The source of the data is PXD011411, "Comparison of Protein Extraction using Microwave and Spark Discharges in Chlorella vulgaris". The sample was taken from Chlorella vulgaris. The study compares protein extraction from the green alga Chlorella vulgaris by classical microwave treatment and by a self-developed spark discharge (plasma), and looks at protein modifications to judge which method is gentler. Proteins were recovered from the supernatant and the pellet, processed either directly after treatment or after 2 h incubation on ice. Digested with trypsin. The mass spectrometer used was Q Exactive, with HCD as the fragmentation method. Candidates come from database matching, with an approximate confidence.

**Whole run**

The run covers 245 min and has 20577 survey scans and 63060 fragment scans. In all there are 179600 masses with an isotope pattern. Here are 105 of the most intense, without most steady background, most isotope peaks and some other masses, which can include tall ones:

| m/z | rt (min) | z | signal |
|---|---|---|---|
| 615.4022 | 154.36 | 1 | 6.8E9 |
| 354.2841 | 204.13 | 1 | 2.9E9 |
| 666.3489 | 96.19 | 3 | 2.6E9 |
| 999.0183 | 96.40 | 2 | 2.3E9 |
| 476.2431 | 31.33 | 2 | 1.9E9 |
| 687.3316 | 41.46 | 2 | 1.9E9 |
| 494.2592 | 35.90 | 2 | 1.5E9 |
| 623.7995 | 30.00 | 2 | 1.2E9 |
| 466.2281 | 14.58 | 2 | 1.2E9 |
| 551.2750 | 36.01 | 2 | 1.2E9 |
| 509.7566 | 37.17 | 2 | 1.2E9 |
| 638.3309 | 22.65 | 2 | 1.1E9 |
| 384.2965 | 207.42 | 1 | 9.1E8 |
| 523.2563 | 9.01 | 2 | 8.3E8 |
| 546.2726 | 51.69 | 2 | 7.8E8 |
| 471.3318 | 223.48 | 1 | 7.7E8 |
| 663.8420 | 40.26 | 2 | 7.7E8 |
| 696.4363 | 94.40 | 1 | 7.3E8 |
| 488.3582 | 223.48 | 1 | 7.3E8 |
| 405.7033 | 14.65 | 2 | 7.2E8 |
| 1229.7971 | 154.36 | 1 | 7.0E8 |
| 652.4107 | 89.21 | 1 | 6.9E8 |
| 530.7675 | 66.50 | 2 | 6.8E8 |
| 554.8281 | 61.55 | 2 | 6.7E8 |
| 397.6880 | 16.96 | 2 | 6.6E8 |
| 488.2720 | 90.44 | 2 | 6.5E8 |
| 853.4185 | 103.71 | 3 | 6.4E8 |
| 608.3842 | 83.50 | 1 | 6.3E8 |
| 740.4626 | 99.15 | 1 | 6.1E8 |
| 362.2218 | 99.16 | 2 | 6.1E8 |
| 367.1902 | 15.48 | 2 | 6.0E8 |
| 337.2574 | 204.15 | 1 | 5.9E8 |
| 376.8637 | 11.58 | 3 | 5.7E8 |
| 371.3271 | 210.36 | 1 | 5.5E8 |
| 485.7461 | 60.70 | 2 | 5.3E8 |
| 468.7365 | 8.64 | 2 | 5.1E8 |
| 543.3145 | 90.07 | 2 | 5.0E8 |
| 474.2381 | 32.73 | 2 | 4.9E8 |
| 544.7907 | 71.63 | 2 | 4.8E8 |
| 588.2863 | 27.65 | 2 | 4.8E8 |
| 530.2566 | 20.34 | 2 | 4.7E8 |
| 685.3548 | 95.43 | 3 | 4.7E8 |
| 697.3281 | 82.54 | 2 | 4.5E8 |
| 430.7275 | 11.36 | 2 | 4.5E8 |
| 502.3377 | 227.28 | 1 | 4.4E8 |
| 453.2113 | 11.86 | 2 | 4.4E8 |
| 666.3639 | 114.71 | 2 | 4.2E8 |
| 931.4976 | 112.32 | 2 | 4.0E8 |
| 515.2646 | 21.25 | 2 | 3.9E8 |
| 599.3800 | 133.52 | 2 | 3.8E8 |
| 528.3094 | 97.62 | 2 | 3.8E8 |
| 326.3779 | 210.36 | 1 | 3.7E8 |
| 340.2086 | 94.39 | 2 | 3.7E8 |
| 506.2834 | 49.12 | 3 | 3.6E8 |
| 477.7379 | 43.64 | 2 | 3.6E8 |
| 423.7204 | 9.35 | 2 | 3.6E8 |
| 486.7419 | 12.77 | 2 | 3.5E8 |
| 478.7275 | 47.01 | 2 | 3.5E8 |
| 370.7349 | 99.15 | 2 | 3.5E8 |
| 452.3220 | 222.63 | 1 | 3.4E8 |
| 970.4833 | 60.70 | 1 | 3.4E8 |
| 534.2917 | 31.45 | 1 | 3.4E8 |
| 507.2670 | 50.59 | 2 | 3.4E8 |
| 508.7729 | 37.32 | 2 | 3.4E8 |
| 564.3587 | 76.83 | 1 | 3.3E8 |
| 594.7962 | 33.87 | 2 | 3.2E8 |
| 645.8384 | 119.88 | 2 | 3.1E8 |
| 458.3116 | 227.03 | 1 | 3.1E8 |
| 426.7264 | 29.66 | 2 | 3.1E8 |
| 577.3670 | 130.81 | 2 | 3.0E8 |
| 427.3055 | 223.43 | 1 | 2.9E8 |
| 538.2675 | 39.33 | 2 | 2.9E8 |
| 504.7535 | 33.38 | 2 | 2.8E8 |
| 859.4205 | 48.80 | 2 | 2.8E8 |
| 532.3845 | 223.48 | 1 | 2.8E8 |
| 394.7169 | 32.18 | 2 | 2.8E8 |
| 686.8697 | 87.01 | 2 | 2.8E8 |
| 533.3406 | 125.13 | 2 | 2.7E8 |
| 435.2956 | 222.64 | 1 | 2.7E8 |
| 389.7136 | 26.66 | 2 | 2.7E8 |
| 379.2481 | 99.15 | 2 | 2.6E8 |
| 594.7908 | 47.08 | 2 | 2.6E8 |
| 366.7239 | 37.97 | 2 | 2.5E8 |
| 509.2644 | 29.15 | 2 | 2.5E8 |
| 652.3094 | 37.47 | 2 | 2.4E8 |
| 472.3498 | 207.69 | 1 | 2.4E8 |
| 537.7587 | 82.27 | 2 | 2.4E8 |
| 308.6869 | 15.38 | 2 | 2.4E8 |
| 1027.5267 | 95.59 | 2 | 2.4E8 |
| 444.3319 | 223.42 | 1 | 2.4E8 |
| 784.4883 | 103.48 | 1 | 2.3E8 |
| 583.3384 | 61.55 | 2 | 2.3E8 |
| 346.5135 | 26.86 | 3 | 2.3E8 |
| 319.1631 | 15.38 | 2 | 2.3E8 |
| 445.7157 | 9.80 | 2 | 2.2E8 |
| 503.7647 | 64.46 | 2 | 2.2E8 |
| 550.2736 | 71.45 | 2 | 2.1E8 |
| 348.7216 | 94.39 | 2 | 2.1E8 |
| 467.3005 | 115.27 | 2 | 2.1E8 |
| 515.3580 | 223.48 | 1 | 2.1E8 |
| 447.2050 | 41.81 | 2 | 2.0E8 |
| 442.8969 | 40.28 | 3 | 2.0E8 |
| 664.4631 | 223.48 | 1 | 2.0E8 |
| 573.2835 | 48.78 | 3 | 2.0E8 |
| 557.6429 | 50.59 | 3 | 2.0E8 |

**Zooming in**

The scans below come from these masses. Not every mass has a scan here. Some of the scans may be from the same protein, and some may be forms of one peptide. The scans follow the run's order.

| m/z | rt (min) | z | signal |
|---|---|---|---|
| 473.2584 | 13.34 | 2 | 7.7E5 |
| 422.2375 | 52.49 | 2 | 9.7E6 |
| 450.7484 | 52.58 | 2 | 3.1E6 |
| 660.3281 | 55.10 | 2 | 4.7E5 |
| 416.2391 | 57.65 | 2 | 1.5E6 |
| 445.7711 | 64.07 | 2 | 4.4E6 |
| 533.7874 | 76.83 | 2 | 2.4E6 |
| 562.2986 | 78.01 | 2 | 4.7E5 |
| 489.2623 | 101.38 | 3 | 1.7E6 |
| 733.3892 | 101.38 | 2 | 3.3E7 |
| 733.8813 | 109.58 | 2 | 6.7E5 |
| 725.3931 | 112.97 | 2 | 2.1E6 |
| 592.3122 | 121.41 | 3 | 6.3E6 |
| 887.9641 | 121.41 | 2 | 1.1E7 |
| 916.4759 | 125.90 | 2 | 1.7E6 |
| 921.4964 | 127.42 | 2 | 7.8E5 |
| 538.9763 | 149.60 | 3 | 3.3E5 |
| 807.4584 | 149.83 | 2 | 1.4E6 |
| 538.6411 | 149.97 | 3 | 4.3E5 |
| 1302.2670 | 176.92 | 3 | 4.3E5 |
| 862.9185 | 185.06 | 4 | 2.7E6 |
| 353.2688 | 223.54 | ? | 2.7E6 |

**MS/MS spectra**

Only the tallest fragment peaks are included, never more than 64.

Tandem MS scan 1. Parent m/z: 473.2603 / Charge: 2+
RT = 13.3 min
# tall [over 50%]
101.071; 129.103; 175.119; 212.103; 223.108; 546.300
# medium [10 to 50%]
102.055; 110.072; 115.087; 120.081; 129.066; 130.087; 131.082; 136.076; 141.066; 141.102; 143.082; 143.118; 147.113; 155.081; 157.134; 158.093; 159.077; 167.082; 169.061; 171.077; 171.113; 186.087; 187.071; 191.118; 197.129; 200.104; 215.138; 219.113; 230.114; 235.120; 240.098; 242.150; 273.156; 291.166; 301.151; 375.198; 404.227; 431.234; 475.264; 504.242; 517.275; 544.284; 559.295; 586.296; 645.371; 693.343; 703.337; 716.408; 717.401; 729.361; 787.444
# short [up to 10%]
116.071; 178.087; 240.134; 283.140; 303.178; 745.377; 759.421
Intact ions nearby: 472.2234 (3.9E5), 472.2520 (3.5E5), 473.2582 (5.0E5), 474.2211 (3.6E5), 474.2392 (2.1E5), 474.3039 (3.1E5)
Best match: ASAAVAASAAR
Estimated confidence: 98%
Runners-up: none found
Matched peaks: a2 (131.08) | b2-18 (141.07) | y1-17 (158.09) | b2 (159.08) | y1 (175.12) | b3-18 (212.10) | b3 (230.11) | int AAV (242.15) | a4 (273.16) | b4-18 (283.14) | b4 (301.15) | y4 (404.23) | y5 (475.26) | y6 (546.30) | y7 (645.37) | y8 (716.41) | y9 (787.44)

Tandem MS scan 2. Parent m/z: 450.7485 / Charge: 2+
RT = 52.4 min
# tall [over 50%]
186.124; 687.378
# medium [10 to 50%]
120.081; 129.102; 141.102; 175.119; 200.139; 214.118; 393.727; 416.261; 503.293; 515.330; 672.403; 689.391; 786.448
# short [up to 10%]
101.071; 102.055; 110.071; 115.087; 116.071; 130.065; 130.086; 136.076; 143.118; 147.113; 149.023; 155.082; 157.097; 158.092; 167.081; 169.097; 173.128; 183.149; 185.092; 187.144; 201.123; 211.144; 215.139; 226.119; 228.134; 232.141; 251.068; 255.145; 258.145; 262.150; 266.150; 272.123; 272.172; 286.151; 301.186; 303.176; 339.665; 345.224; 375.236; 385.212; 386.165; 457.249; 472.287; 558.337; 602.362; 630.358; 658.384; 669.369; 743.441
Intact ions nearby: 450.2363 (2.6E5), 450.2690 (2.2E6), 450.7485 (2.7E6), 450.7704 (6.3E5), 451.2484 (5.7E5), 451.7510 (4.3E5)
Best match: (cam)-GVGDVLAGR
Estimated confidence: 85%
Runners-up: anything else (confidence 15%)
Matched peaks: int VG-28 (129.10) | int VG (157.10) | y1-17 (158.09) | y1 (175.12) | a2 (186.12) | b2 (214.12) | y2 (232.14) | int VGD (272.12) | y3-17 (286.15) | y3 (303.18) | y8-17(2+) (385.21) | b4 (386.17) | y8(2+) (393.73) | y4 (416.26) | y5 (515.33) | y6 (630.36) | y7 (687.38) | y8 (786.45)

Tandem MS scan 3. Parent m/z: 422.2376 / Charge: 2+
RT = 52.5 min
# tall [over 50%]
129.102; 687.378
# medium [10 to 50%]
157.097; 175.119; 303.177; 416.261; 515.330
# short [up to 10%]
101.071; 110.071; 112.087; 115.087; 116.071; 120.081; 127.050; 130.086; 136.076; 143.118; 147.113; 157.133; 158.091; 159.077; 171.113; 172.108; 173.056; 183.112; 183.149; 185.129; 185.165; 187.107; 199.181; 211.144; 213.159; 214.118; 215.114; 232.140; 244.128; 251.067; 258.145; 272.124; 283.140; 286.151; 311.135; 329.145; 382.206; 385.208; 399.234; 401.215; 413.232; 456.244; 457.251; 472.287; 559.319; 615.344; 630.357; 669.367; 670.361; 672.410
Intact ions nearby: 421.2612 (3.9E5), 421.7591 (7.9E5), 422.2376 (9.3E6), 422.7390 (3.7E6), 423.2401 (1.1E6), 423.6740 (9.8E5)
Against scan 2, the neutral mass is about 57.02 Da lighter. Recurring here: scan 2's y1, y2, y3, y4, y5, y6 and y7. Moved by the same mass: scan 2's b2 to 157.10, b4 to 329.15.
Best match: GVGDVLAGR
Estimated confidence: 99%
Runners-up: none found
Matched peaks: imm. R-17 (112.09) | a2 (129.10) | b2 (157.10) | int LA-28 (157.13) | y1-17 (158.09) | int GD (173.06) | y1 (175.12) | int LA (185.13) | int VL-28 (185.17) | int VL (213.16) | b3 (214.12) | y2-17 (215.11) | y2 (232.14) | int VGD (272.12) | y3-17 (286.15) | y3 (303.18) | b4-18 (311.14) | b4 (329.15) | int GDVL (385.21) | y4-17 (399.23) | parent-18(2+) (413.23) | y4 (416.26) | y5 (515.33) | y6 (630.36) | y7 (687.38)

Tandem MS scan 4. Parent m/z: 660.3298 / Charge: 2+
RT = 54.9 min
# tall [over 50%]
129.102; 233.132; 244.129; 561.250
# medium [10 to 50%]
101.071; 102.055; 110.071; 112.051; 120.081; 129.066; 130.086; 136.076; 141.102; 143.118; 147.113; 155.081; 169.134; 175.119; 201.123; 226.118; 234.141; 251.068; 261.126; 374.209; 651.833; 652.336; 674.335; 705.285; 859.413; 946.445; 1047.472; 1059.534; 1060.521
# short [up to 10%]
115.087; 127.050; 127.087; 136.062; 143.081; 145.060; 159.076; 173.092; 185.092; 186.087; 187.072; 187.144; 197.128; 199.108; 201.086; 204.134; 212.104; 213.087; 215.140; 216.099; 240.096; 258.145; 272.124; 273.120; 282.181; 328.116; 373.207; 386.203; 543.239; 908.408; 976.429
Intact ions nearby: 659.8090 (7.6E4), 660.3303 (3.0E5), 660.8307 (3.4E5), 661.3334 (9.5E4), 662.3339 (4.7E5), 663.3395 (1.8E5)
Best match: M(ox)IISGQLPDDSK
Estimated confidence: 99%
Runners-up: none found
Matched peaks: imm. Q (101.07) | y1-18 (129.10) | y1-17 (130.09) | y1 (147.11) | b2-64 (197.13) | a2 (233.13) | y2 (234.14) | int ISG (258.15) | b2 (261.13) | int SGQ (273.12) | int PDD (328.12) | b3 (374.21) | int ISGQ (386.20) | y5-18 (543.24) | y5 (561.25) | y6 (674.34) | y8 (859.41) | y9 (946.45) | y10 (1059.53)

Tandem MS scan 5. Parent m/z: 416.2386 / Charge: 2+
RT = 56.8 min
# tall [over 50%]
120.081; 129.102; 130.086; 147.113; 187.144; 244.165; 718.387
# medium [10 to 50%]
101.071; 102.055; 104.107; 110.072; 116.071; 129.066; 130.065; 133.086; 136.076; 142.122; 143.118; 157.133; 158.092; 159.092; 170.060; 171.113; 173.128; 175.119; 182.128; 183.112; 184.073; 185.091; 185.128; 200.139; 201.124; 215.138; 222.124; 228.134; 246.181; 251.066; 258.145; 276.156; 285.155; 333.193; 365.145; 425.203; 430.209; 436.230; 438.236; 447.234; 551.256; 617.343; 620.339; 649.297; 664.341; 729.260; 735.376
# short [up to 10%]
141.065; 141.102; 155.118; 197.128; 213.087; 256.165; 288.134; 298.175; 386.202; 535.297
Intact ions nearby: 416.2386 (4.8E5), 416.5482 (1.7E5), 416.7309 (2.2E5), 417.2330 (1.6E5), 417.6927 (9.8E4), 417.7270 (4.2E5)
Best match: ITGINWK
Estimated confidence: 98%
Runners-up: none found
Matched peaks: y1-18 (129.10) | y1-17 (130.09) | y1 (147.11) | imm. W (159.09) | a2 (187.14) | b2-18 (197.13) | b2 (215.14) | a3 (244.17) | int GIN (285.16) | y2 (333.19) | int TGIN (386.20) | y3-17 (430.21) | y3 (447.23) | y5 (617.34) | y6 (718.39)

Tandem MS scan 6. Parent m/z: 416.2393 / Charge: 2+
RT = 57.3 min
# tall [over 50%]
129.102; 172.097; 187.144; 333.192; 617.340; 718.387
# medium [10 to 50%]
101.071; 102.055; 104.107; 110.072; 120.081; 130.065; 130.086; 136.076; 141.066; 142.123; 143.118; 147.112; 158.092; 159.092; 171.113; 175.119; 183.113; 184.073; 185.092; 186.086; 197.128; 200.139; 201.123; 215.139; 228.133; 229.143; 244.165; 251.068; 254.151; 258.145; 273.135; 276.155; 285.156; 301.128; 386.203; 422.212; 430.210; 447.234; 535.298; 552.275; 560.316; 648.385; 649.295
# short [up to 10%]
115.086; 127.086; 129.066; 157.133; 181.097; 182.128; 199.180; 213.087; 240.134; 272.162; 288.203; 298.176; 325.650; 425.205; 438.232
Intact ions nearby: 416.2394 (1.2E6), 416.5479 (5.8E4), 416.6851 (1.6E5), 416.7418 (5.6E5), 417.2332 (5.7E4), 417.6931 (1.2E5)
The same precursor as scan 5. The peaks in common include scan 5's b2, y1, y2, y3, y5 and y6.
Best match: ITGINWK
Estimated confidence: 99%
Runners-up: none found
Matched peaks: y1-18 (129.10) | y1-17 (130.09) | y1 (147.11) | imm. W (159.09) | a2 (187.14) | b2-18 (197.13) | b2 (215.14) | a3 (244.17) | b3-18 (254.15) | b3 (272.16) | int GIN (285.16) | y2 (333.19) | int TGIN (386.20) | y3-17 (430.21) | y3 (447.23) | y4 (560.32) | y5 (617.34) | y6 (718.39)

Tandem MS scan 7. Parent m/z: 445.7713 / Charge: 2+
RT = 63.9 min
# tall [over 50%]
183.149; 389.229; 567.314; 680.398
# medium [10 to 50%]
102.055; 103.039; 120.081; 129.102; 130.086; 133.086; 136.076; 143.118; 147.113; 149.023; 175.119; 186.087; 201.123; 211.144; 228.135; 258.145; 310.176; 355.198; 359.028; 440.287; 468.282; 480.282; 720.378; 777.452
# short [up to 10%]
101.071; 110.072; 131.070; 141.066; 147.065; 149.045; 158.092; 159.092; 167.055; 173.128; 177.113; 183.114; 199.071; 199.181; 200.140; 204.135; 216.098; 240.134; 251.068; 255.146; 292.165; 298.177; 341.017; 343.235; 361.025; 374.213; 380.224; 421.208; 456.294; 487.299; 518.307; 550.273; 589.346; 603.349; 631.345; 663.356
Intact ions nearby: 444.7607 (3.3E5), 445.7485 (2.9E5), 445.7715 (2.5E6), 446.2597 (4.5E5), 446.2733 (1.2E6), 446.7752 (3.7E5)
Best match: LPISGIYK
Estimated confidence: 99%
Runners-up: none found
Matched peaks: y1-18 (129.10) | y1-17 (130.09) | imm. Y (136.08) | y1 (147.11) | int IS-28 (173.13) | int IS-18 (183.11) | a2 (183.15) | int IS (201.12) | b2 (211.14) | int ISG-18 (240.13) | int ISG (258.15) | y2-18 (292.17) | int PIS (298.18) | y2 (310.18) | int PISG (355.20) | y7-18(2+) (380.22) | y7(2+) (389.23) | int SGIY (421.21) | a5 (440.29) | b5 (468.28) | y4 (480.28) | y5 (567.31) | int PISGIY (631.35) | y6 (680.40) | y7 (777.45)

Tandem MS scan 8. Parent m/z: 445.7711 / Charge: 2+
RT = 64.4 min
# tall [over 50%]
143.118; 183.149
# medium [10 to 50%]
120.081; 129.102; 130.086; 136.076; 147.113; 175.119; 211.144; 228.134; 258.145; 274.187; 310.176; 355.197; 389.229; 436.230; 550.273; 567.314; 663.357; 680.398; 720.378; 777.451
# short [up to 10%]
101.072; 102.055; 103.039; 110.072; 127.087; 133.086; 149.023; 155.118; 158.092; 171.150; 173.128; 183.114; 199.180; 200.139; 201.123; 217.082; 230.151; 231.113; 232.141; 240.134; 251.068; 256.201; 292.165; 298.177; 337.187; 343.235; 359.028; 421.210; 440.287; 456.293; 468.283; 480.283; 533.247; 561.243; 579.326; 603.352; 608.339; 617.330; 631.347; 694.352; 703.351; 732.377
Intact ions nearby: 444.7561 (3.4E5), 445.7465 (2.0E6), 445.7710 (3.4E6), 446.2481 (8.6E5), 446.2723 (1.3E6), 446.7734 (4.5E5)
Same precursor as scan 7. Recurring here: that scan's b5, y1, y2, y4, y5, y6, y7 and y7(2+).
Best match: LPISGIYK
Estimated confidence: 99%
Runners-up: none found
Matched peaks: y1-18 (129.10) | y1-17 (130.09) | imm. Y (136.08) | y1 (147.11) | a2 (183.15) | b2 (211.14) | int ISG-18 (240.13) | int ISG (258.15) | y2-18 (292.17) | int PIS (298.18) | y2 (310.18) | int PISG (355.20) | y7(2+) (389.23) | int SGIY (421.21) | a5 (440.29) | b5 (468.28) | y4 (480.28) | y5 (567.31) | int PISGIY (631.35) | y6 (680.40) | y7 (777.45)

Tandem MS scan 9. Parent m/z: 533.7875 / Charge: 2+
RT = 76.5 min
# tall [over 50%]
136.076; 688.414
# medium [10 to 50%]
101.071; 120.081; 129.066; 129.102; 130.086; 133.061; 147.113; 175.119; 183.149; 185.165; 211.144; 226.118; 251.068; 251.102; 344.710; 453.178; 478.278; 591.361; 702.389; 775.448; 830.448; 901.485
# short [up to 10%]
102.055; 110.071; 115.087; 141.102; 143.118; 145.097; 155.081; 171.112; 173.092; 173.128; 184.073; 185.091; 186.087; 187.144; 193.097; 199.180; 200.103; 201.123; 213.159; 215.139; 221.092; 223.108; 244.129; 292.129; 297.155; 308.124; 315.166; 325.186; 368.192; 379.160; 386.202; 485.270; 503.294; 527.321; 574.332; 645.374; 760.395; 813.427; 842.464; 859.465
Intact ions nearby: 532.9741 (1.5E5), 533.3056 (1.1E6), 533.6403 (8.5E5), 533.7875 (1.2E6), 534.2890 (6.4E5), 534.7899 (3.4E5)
Best match: AGYSPIGFVR
Estimated confidence: 99%
Runners-up: none found
Matched peaks: a2 (101.07) | imm. F (120.08) | b2 (129.07) | imm. Y (136.08) | int IG-28 (143.12) | int IG (171.11) | y1 (175.12) | int PI-28 (183.15) | int SP (185.09) | int GY-28 (193.10) | int PI (211.14) | int GY (221.09) | int YS-28 (223.11) | int YS (251.10) | b3 (292.13) | int GYS (308.12) | y6(2+) (344.71) | b4 (379.16) | y4 (478.28) | y5-17 (574.33) | y5 (591.36) | y6 (688.41) | y7 (775.45)
Probably co-isolated: IVAATAAVAQGAANTLR/3 at m/z 533.31, with b2 (213.16) | y4 (503.29) | b6 (527.32) | y7 (702.39) | y8 (830.45) | y9 (901.49)

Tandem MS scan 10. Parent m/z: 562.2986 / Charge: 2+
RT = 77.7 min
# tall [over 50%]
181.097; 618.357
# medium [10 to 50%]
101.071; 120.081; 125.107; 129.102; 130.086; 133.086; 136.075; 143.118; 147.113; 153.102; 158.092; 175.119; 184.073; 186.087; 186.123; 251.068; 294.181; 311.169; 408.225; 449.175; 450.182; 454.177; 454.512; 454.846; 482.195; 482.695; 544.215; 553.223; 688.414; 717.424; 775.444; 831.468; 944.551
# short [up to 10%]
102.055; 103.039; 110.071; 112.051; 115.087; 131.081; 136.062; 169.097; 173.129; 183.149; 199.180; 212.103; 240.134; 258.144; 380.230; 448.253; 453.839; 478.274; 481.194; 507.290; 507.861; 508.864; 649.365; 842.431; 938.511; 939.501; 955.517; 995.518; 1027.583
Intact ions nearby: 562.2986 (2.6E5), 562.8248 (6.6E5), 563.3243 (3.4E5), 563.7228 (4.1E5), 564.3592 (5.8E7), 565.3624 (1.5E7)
Against scan 9, this peptide measures about 57.02 Da heavier. The peaks in common include that scan's y1, y4, y6 and y7. Moved by the same mass: scan 9's b2 to 186.09.
Best match: (cam)-AGYSPIGFVR
Estimated confidence: 65%
Runners-up: anything else (confidence 35%)
Matched peaks: a1 (101.07) | imm. F (120.08) | imm. Y (136.08) | a2 (158.09) | y1 (175.12) | b2 (186.09) | y4 (478.27) | y6 (688.41) | y7 (775.44) | y8 (938.51)

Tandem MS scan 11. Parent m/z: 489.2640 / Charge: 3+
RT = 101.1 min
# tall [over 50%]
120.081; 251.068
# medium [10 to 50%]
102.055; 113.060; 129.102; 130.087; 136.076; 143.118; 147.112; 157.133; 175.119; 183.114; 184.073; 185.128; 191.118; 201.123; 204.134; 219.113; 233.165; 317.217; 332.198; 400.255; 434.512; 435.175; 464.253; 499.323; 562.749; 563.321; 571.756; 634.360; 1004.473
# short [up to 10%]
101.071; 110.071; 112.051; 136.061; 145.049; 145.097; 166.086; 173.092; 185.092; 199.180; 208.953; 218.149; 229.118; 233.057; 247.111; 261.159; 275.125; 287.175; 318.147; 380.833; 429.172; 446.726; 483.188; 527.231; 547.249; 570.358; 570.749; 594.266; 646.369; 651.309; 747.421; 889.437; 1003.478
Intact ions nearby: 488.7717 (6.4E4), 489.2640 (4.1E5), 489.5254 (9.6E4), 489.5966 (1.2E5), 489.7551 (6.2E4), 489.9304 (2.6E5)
Best match: IAFLDGNTAVM(ox)LGK
Estimated confidence: 99%
Runners-up: none found
Matched peaks: imm. F (120.08) | y1-18 (129.10) | y1-17 (130.09) | y1 (147.11) | a2 (157.13) | b2 (185.13) | y2 (204.13) | y3 (317.22) | int AVM(ox) (318.15) | b3 (332.20) | y4-64 (400.26) | y4 (464.25) | y5-64 (499.32) | y5 (563.32) | y6-64 (570.36) | y6 (634.36) | y9-17 (889.44) | y10-18 (1003.48) | y10-17 (1004.47)

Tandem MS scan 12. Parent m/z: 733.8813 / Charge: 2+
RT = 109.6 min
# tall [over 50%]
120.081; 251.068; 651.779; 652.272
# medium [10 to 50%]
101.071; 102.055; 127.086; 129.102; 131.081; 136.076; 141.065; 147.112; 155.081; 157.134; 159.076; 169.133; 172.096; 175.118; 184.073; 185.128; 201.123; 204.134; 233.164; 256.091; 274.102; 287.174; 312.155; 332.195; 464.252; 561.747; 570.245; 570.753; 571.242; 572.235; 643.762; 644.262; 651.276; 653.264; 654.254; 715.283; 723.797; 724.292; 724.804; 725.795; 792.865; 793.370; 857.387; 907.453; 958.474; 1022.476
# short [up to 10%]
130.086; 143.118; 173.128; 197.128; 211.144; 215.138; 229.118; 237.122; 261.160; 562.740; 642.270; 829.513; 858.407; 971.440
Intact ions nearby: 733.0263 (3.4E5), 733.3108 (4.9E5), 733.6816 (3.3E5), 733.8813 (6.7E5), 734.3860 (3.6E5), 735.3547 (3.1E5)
Relative to scan 11, the neutral mass is about 0.98 Da heavier. Shared peaks include scan 11's b2, b3, y1, y2 and y4.
Best match: IAFLDGN(deam)TAVM(ox)LGK
Estimated confidence: 80%
Runners-up: anything else (confidence 20%)
Matched peaks: imm. F (120.08) | y1-18 (129.10) | y1-17 (130.09) | y1 (147.11) | a2 (157.13) | b2 (185.13) | y2 (204.13) | int GN(deam)T-18 (256.09) | int GN(deam)T (274.10) | b3 (332.20) | y4 (464.25) | y9 (907.45) | y10 (1022.48)

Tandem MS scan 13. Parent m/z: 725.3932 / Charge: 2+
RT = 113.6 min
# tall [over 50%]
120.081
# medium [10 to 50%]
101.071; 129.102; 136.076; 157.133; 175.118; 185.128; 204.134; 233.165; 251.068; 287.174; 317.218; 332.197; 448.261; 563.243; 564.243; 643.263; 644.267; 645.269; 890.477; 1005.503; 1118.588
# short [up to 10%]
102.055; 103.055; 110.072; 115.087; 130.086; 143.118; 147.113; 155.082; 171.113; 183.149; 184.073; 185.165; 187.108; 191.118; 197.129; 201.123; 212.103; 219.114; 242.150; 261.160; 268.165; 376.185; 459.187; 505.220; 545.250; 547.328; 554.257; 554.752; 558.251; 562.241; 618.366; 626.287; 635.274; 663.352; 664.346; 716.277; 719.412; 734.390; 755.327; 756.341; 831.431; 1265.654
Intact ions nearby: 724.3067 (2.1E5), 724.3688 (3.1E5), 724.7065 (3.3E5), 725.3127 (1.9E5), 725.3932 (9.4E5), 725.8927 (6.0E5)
Relative to scan 11, this peptide measures about 16.00 Da lighter. Recurring here: scan 11's b2, b3, y1, y2 and y3. Shifted by that mass: scan 11's y4 to 448.26, y5 to 547.33, y6 to 618.37.
Best match: IAFLDGNTAVMLGK
Estimated confidence: 99%
Runners-up: none found
Matched peaks: imm. F (120.08) | y1-18 (129.10) | y1-17 (130.09) | int AV-28 (143.12) | y1 (147.11) | a2 (157.13) | int AV (171.11) | b2 (185.13) | y2-17 (187.11) | int AF-28 (191.12) | y2 (204.13) | int AF (219.11) | int FL-28 (233.17) | int FL (261.16) | y3 (317.22) | b3 (332.20) | int FLD (376.19) | y4 (448.26) | y5 (547.33) | y6 (618.37) | y7 (719.41) | y9 (890.48) | y10 (1005.50) | y11 (1118.59) | y12 (1265.65)

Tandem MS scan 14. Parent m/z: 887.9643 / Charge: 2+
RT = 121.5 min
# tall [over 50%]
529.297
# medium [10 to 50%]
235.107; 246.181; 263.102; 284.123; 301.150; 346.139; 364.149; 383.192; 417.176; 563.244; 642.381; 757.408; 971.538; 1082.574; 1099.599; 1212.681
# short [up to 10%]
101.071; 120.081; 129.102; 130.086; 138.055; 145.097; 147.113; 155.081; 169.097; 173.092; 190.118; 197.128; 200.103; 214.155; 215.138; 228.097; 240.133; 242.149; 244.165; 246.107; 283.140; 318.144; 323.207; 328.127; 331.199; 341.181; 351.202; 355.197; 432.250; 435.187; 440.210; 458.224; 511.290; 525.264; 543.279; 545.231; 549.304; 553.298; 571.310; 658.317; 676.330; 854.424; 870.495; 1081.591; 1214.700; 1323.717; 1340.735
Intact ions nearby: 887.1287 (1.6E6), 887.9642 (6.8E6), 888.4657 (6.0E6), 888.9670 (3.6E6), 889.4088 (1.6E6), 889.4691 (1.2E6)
Best match: DFTAQIQTLDIPGEVK
Estimated confidence: 99%
Runners-up: none found
Matched peaks: imm. Q (101.07) | imm. F (120.08) | y1-18 (129.10) | y1-17 (130.09) | int TA-28 (145.10) | y1 (147.11) | int PG (155.08) | int TA (173.09) | int TL-18 (197.13) | int AQ (200.10) | int QI-28 (214.16) | int TL (215.14) | a2 (235.11) | int QI (242.15) | y2 (246.18) | b2 (263.10) | int TAQ-18 (283.14) | int PGE (284.12) | int TAQ (301.15) | b3-18 (346.14) | b3 (364.15) | int DIPG (383.19) | b4-18 (417.18) | b4 (435.19) | int QTLD (458.22) | y5-18 (511.29) | y5 (529.30) | b5-18 (545.23) | b5 (563.24) | y6 (642.38) | b6-18 (658.32) | b6 (676.33) | y7 (757.41) | y8 (870.50) | y9 (971.54) | y10-18 (1081.59) | y10-17 (1082.57) | y10 (1099.60) | y11 (1212.68) | y12-17 (1323.72) | y12 (1340.74)

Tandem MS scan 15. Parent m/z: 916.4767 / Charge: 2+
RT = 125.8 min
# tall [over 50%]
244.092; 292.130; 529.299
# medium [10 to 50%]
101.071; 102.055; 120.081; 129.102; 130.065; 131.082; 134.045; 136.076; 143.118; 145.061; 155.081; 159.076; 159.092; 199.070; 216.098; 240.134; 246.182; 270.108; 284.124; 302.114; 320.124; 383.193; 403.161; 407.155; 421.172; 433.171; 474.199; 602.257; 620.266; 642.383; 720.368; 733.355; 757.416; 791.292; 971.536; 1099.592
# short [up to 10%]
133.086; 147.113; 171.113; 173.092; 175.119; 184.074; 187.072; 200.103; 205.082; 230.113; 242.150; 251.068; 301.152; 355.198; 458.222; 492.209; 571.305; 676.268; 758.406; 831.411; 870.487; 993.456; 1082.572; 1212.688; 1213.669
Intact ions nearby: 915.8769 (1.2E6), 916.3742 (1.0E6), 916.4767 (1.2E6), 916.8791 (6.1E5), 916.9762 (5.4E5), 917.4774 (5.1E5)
Relative to scan 14, the neutral mass is about 57.02 Da heavier. Shared peaks include that scan's y2, y5, y6, y7, y8, y9, y10 and y11. Moved by the same mass: scan 14's b2 to 320.12, b3 to 421.17, b4 to 492.21, b5 to 620.27, b6 to 733.36.
Best match: (cam)-DFTAQIQTLDIPGEVK
Estimated confidence: 65%
Runners-up: D(cam)FTAQIQTLDIPGEVK (confidence 10%); anything else (confidence 25%)
The fragments leave the site open.
Matched peaks under the best match: imm. Q (101.07) | imm. E (102.06) | imm. F (120.08) | y1-18 (129.10) | a1 (145.06) | y1 (147.11) | int PG (155.08) | int GE-28 (159.08) | int TA (173.09) | int GE (187.07) | int AQ (200.10) | int QT (230.11) | int QI (242.15) | y2 (246.18) | int PGE (284.12) | a2 (292.13) | int TAQ (301.15) | b2-18 (302.11) | b2 (320.12) | int DIPG (383.19) | b3-18 (403.16) | b3 (421.17) | int QTLD (458.22) | b4-18 (474.20) | b4 (492.21) | y5 (529.30) | b5-18 (602.26) | b5 (620.27) | y6 (642.38) | b6 (733.36) | y7 (757.42) | y8 (870.49) | y9 (971.54) | y10-17 (1082.57) | y10 (1099.59) | y11 (1212.69)

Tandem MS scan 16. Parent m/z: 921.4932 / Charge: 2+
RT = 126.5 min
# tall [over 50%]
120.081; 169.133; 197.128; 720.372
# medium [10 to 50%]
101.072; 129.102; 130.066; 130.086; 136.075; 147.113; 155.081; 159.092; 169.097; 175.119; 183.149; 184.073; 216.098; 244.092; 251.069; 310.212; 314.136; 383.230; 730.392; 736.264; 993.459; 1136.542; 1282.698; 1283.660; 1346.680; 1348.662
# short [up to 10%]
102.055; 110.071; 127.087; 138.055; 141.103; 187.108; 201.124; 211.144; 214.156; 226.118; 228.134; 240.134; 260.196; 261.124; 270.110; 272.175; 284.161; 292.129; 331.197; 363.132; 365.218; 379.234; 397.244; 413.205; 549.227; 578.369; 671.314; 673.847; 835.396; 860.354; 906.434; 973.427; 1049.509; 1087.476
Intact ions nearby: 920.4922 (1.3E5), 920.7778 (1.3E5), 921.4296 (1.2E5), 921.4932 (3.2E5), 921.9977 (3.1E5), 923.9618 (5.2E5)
Best match: SVPVLPISGWM(ox)GDNLIK
Estimated confidence: 99%
Runners-up: none found
Matched peaks: y1-18 (129.10) | y1-17 (130.09) | y1 (147.11) | imm. W (159.09) | b2-18 (169.10) | b2 (187.11) | y2 (260.20) | b3 (284.16) | b4-18 (365.22) | b4 (383.23) | y12(2+) (673.85) | y13(2+) (730.39) | y9 (1049.51) | y10 (1136.54) | y12 (1346.68)

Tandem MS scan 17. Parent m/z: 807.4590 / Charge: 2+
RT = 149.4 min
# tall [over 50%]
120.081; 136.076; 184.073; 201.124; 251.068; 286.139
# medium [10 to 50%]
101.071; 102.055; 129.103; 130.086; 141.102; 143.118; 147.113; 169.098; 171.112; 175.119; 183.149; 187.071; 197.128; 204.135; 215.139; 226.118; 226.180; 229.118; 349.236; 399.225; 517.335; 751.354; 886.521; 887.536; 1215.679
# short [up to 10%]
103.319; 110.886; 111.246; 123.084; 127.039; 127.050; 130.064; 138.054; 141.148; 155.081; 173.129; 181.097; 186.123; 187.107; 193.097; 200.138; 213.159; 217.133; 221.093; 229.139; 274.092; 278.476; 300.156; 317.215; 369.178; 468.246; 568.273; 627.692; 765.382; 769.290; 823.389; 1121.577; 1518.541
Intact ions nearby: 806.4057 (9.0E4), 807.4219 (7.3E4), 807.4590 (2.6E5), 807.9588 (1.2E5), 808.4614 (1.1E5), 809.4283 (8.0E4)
Best match: DLGLESIGAQLSLLGK
Estimated confidence: 98%
Runners-up: none found
Matched peaks: imm. Q (101.07) | imm. E (102.06) | y1-18 (129.10) | y1-17 (130.09) | y1 (147.11) | y2-18 (186.12) | y2-17 (187.11) | a2 (201.12) | y2 (204.14) | b2 (229.12) | b3 (286.14) | int GLE (300.16) | y3 (317.22) | b4 (399.23) | y5 (517.34) | y9 (886.52) | y12 (1215.68)

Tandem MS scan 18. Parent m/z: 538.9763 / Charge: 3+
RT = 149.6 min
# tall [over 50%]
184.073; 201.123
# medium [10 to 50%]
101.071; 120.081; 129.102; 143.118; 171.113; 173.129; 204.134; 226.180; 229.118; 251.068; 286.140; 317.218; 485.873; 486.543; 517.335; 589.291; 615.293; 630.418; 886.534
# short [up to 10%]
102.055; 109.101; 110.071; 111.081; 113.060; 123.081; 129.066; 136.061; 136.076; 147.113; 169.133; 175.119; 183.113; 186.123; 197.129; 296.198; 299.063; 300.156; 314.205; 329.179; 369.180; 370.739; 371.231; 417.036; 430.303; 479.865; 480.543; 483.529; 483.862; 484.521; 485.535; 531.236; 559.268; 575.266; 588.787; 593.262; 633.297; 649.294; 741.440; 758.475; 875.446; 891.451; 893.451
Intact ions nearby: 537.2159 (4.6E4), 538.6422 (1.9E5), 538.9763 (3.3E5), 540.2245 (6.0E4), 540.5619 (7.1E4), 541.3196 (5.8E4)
Best match: DLGLESIGAQLSLLGK via the M+1 peak
Estimated confidence: 99%
Runners-up: none found
Matched peaks: imm. Q (101.07) | imm. E (102.06) | y1-18 (129.10) | y1 (147.11) | y2-18 (186.12) | a2 (201.12) | y2 (204.13) | b2 (229.12) | b3 (286.14) | int LSL-18 (296.20) | int GLE (300.16) | int LSL (314.21) | y3 (317.22) | int QLS (329.18) | y7-18(2+) (370.74) | y7-17(2+) (371.23) | y4 (430.30) | y5 (517.34) | b6 (615.29) | y6 (630.42) | y7 (758.48) | y9 (886.53)

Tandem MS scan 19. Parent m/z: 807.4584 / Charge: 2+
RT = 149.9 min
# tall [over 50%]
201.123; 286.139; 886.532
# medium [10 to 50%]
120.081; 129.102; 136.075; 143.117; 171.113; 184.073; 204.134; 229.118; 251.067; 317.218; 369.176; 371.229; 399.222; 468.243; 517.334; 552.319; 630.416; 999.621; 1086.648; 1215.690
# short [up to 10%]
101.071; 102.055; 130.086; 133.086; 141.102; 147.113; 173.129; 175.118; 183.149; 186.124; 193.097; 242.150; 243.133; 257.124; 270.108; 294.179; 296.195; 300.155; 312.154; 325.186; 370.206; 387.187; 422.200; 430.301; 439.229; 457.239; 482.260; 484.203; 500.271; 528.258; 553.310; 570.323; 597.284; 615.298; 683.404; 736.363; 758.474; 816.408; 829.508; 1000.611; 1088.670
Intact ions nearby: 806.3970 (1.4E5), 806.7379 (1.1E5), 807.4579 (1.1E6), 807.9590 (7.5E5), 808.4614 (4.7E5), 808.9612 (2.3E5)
Same precursor as scan 17. Shared peaks include that scan's b3, b4, y1, y2, y3, y5, y9 and y12.
Best match: DLGLESIGAQLSLLGK
Estimated confidence: 99%
Runners-up: none found
Matched peaks: imm. Q (101.07) | imm. E (102.06) | y1-18 (129.10) | y1-17 (130.09) | int LG-28 (143.12) | y1 (147.11) | int LG (171.11) | y2-18 (186.12) | a2 (201.12) | y2 (204.13) | b2 (229.12) | int QL (242.15) | int LE (243.13) | int GAQ (257.12) | b3 (286.14) | int GLE (300.16) | y3 (317.22) | int IGAQ (370.21) | a4 (371.23) | int GLES (387.19) | b4 (399.22) | y4 (430.30) | y5 (517.33) | b6-18 (597.28) | b6 (615.30) | y6 (630.42) | y7 (758.47) | y8 (829.51) | y9 (886.53) | y10 (999.62) | y11 (1086.65) | y12 (1215.69)

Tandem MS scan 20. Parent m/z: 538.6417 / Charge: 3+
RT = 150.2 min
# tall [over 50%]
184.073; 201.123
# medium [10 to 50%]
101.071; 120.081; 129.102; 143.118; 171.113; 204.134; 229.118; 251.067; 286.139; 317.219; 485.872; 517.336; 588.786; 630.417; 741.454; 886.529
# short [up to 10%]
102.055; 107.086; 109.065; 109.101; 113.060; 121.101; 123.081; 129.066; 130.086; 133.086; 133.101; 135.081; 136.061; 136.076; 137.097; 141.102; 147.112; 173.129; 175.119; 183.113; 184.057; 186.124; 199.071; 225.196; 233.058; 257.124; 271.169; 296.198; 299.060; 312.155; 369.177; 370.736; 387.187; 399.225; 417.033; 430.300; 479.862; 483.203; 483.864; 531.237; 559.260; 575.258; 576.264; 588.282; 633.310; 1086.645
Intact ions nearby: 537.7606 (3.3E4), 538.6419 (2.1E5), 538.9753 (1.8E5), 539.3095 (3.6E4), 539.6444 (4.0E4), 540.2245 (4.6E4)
Same neutral mass as scan 17, at another charge. The peaks in common include that scan's b2, b3, b4, y1, y2, y3, y5 and y9.
Best match: DLGLESIGAQLSLLGK
Estimated confidence: 99%
Runners-up: none found
Matched peaks: imm. Q (101.07) | imm. E (102.06) | y1-18 (129.10) | y1-17 (130.09) | y1 (147.11) | y2-18 (186.12) | a2 (201.12) | y2 (204.13) | b2 (229.12) | int GAQ (257.12) | b3 (286.14) | y3 (317.22) | y7-18(2+) (370.74) | int GLES (387.19) | b4 (399.23) | y4 (430.30) | y5 (517.34) | y6 (630.42) | y7-17 (741.45) | y9 (886.53) | y11 (1086.65)

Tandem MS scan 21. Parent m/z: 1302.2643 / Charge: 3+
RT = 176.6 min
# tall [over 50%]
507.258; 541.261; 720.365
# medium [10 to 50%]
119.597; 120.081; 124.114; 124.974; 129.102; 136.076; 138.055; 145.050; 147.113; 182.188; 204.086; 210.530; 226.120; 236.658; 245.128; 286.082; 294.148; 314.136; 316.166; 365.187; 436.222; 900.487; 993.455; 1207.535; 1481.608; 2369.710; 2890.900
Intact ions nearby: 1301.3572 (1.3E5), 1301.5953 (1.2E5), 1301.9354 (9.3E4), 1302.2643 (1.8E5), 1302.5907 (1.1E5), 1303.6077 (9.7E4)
Best match: QVASSLNSILPTDLNPFAFDEEDYDDDELAAAAAM(ox)K via the M+2 peak
Estimated confidence: 50%
Runners-up: QVASSLNSILPTDLN(deam)PFAFDEEDYDDDELAAAAAM(ox)K via the M+1 peak (confidence 10%); anything else (confidence 40%)
The 1 Da shift has two readings: isotope or deamidation.
Matched peaks under the best match: imm. F (120.08) | y1-18 (129.10) | imm. Y (136.08) | y1 (147.11) | y2 (294.15) | int PTD (314.14) | int PFA (316.17) | y3 (365.19) | y4 (436.22) | y5 (507.26) | int PTDLN (541.26) | b9 (900.49)

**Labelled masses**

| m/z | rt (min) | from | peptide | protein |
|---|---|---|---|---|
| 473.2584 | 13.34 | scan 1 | ASAAVAASAAR | Uncharacterized protein (A0A9D4Z1B3) |
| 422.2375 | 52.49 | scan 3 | GVGDVLAGR | Tr-type G domain-containing protein (A0A9D4TJ30) |
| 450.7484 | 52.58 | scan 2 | (cam)-GVGDVLAGR | Tr-type G domain-containing protein (A0A9D4TJ30) |
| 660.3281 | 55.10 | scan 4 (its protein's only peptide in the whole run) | M(ox)IISGQLPDDSK | Clp R domain-containing protein (A0A9D4Z1F5) (rests on one peptide) |
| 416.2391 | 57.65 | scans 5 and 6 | ITGINWK | Tr-type G domain-containing protein (A0A9D4TJ30) |
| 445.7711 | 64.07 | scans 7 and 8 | LPISGIYK | Tr-type G domain-containing protein (A0A9D4TJ30) |
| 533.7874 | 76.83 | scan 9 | AGYSPIGFVR | Tr-type G domain-containing protein (A0A9D4TJ30) |
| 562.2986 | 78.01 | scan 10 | (cam)-AGYSPIGFVR (uncertain) | Tr-type G domain-containing protein (A0A9D4TJ30), if the peptide is right |
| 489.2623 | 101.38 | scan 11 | IAFLDGNTAVM(ox)LGK | Tr-type G domain-containing protein (A0A9D4TJ30) |
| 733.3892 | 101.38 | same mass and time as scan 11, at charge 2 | IAFLDGNTAVM(ox)LGK | Tr-type G domain-containing protein (A0A9D4TJ30) |
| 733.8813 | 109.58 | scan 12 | IAFLDGN(deam)TAVM(ox)LGK (uncertain) | Tr-type G domain-containing protein (A0A9D4TJ30), if the peptide is right |
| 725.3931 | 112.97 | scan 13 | IAFLDGNTAVMLGK | Tr-type G domain-containing protein (A0A9D4TJ30) |
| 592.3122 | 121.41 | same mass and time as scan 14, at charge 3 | DFTAQIQTLDIPGEVK | Tr-type G domain-containing protein (A0A9D4TJ30) |
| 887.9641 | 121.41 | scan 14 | DFTAQIQTLDIPGEVK | Tr-type G domain-containing protein (A0A9D4TJ30) |
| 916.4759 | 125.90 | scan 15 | (cam)-DFTAQIQTLDIPGEVK (uncertain) | Tr-type G domain-containing protein (A0A9D4TJ30), if the peptide is right |
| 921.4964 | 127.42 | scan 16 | SVPVLPISGWM(ox)GDNLIK | Tr-type G domain-containing protein (A0A9D4TJ30) |
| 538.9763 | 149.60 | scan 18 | DLGLESIGAQLSLLGK via the M+1 peak | Uncharacterized protein (A0A9D4Z1B3) |
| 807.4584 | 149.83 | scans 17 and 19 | DLGLESIGAQLSLLGK | Uncharacterized protein (A0A9D4Z1B3) |
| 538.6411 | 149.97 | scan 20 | DLGLESIGAQLSLLGK | Uncharacterized protein (A0A9D4Z1B3) |
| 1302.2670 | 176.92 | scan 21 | QVASSLNSILPTDLNPFAFDEEDYDDDELAAAAAM(ox)K via the M+2 peak (uncertain) | Uncharacterized protein (A0A9D4Z1B3), if the peptide is right |
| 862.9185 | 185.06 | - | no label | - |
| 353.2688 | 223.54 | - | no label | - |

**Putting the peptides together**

- Scans 1, 17, 18, 19 and 20: 2 peptides of Uncharacterized protein (D9Q98_006194, A0A9D4Z1B3). These scans cover residues 40-55 and 100-110 of its 144 residues. Scan 21 may belong here too.
- Scans 2, 3, 5, 6, 7, 8, 9, 11, 13, 14 and 16: 7 peptides of Tr-type G domain-containing protein (D9Q98_006853, A0A9D4TJ30). These scans cover residues 198-214, 261-268, 271-279, 358-383, 391-397 and 443-456 of its 463 residues. Scans 10, 12 and 15 may belong here too.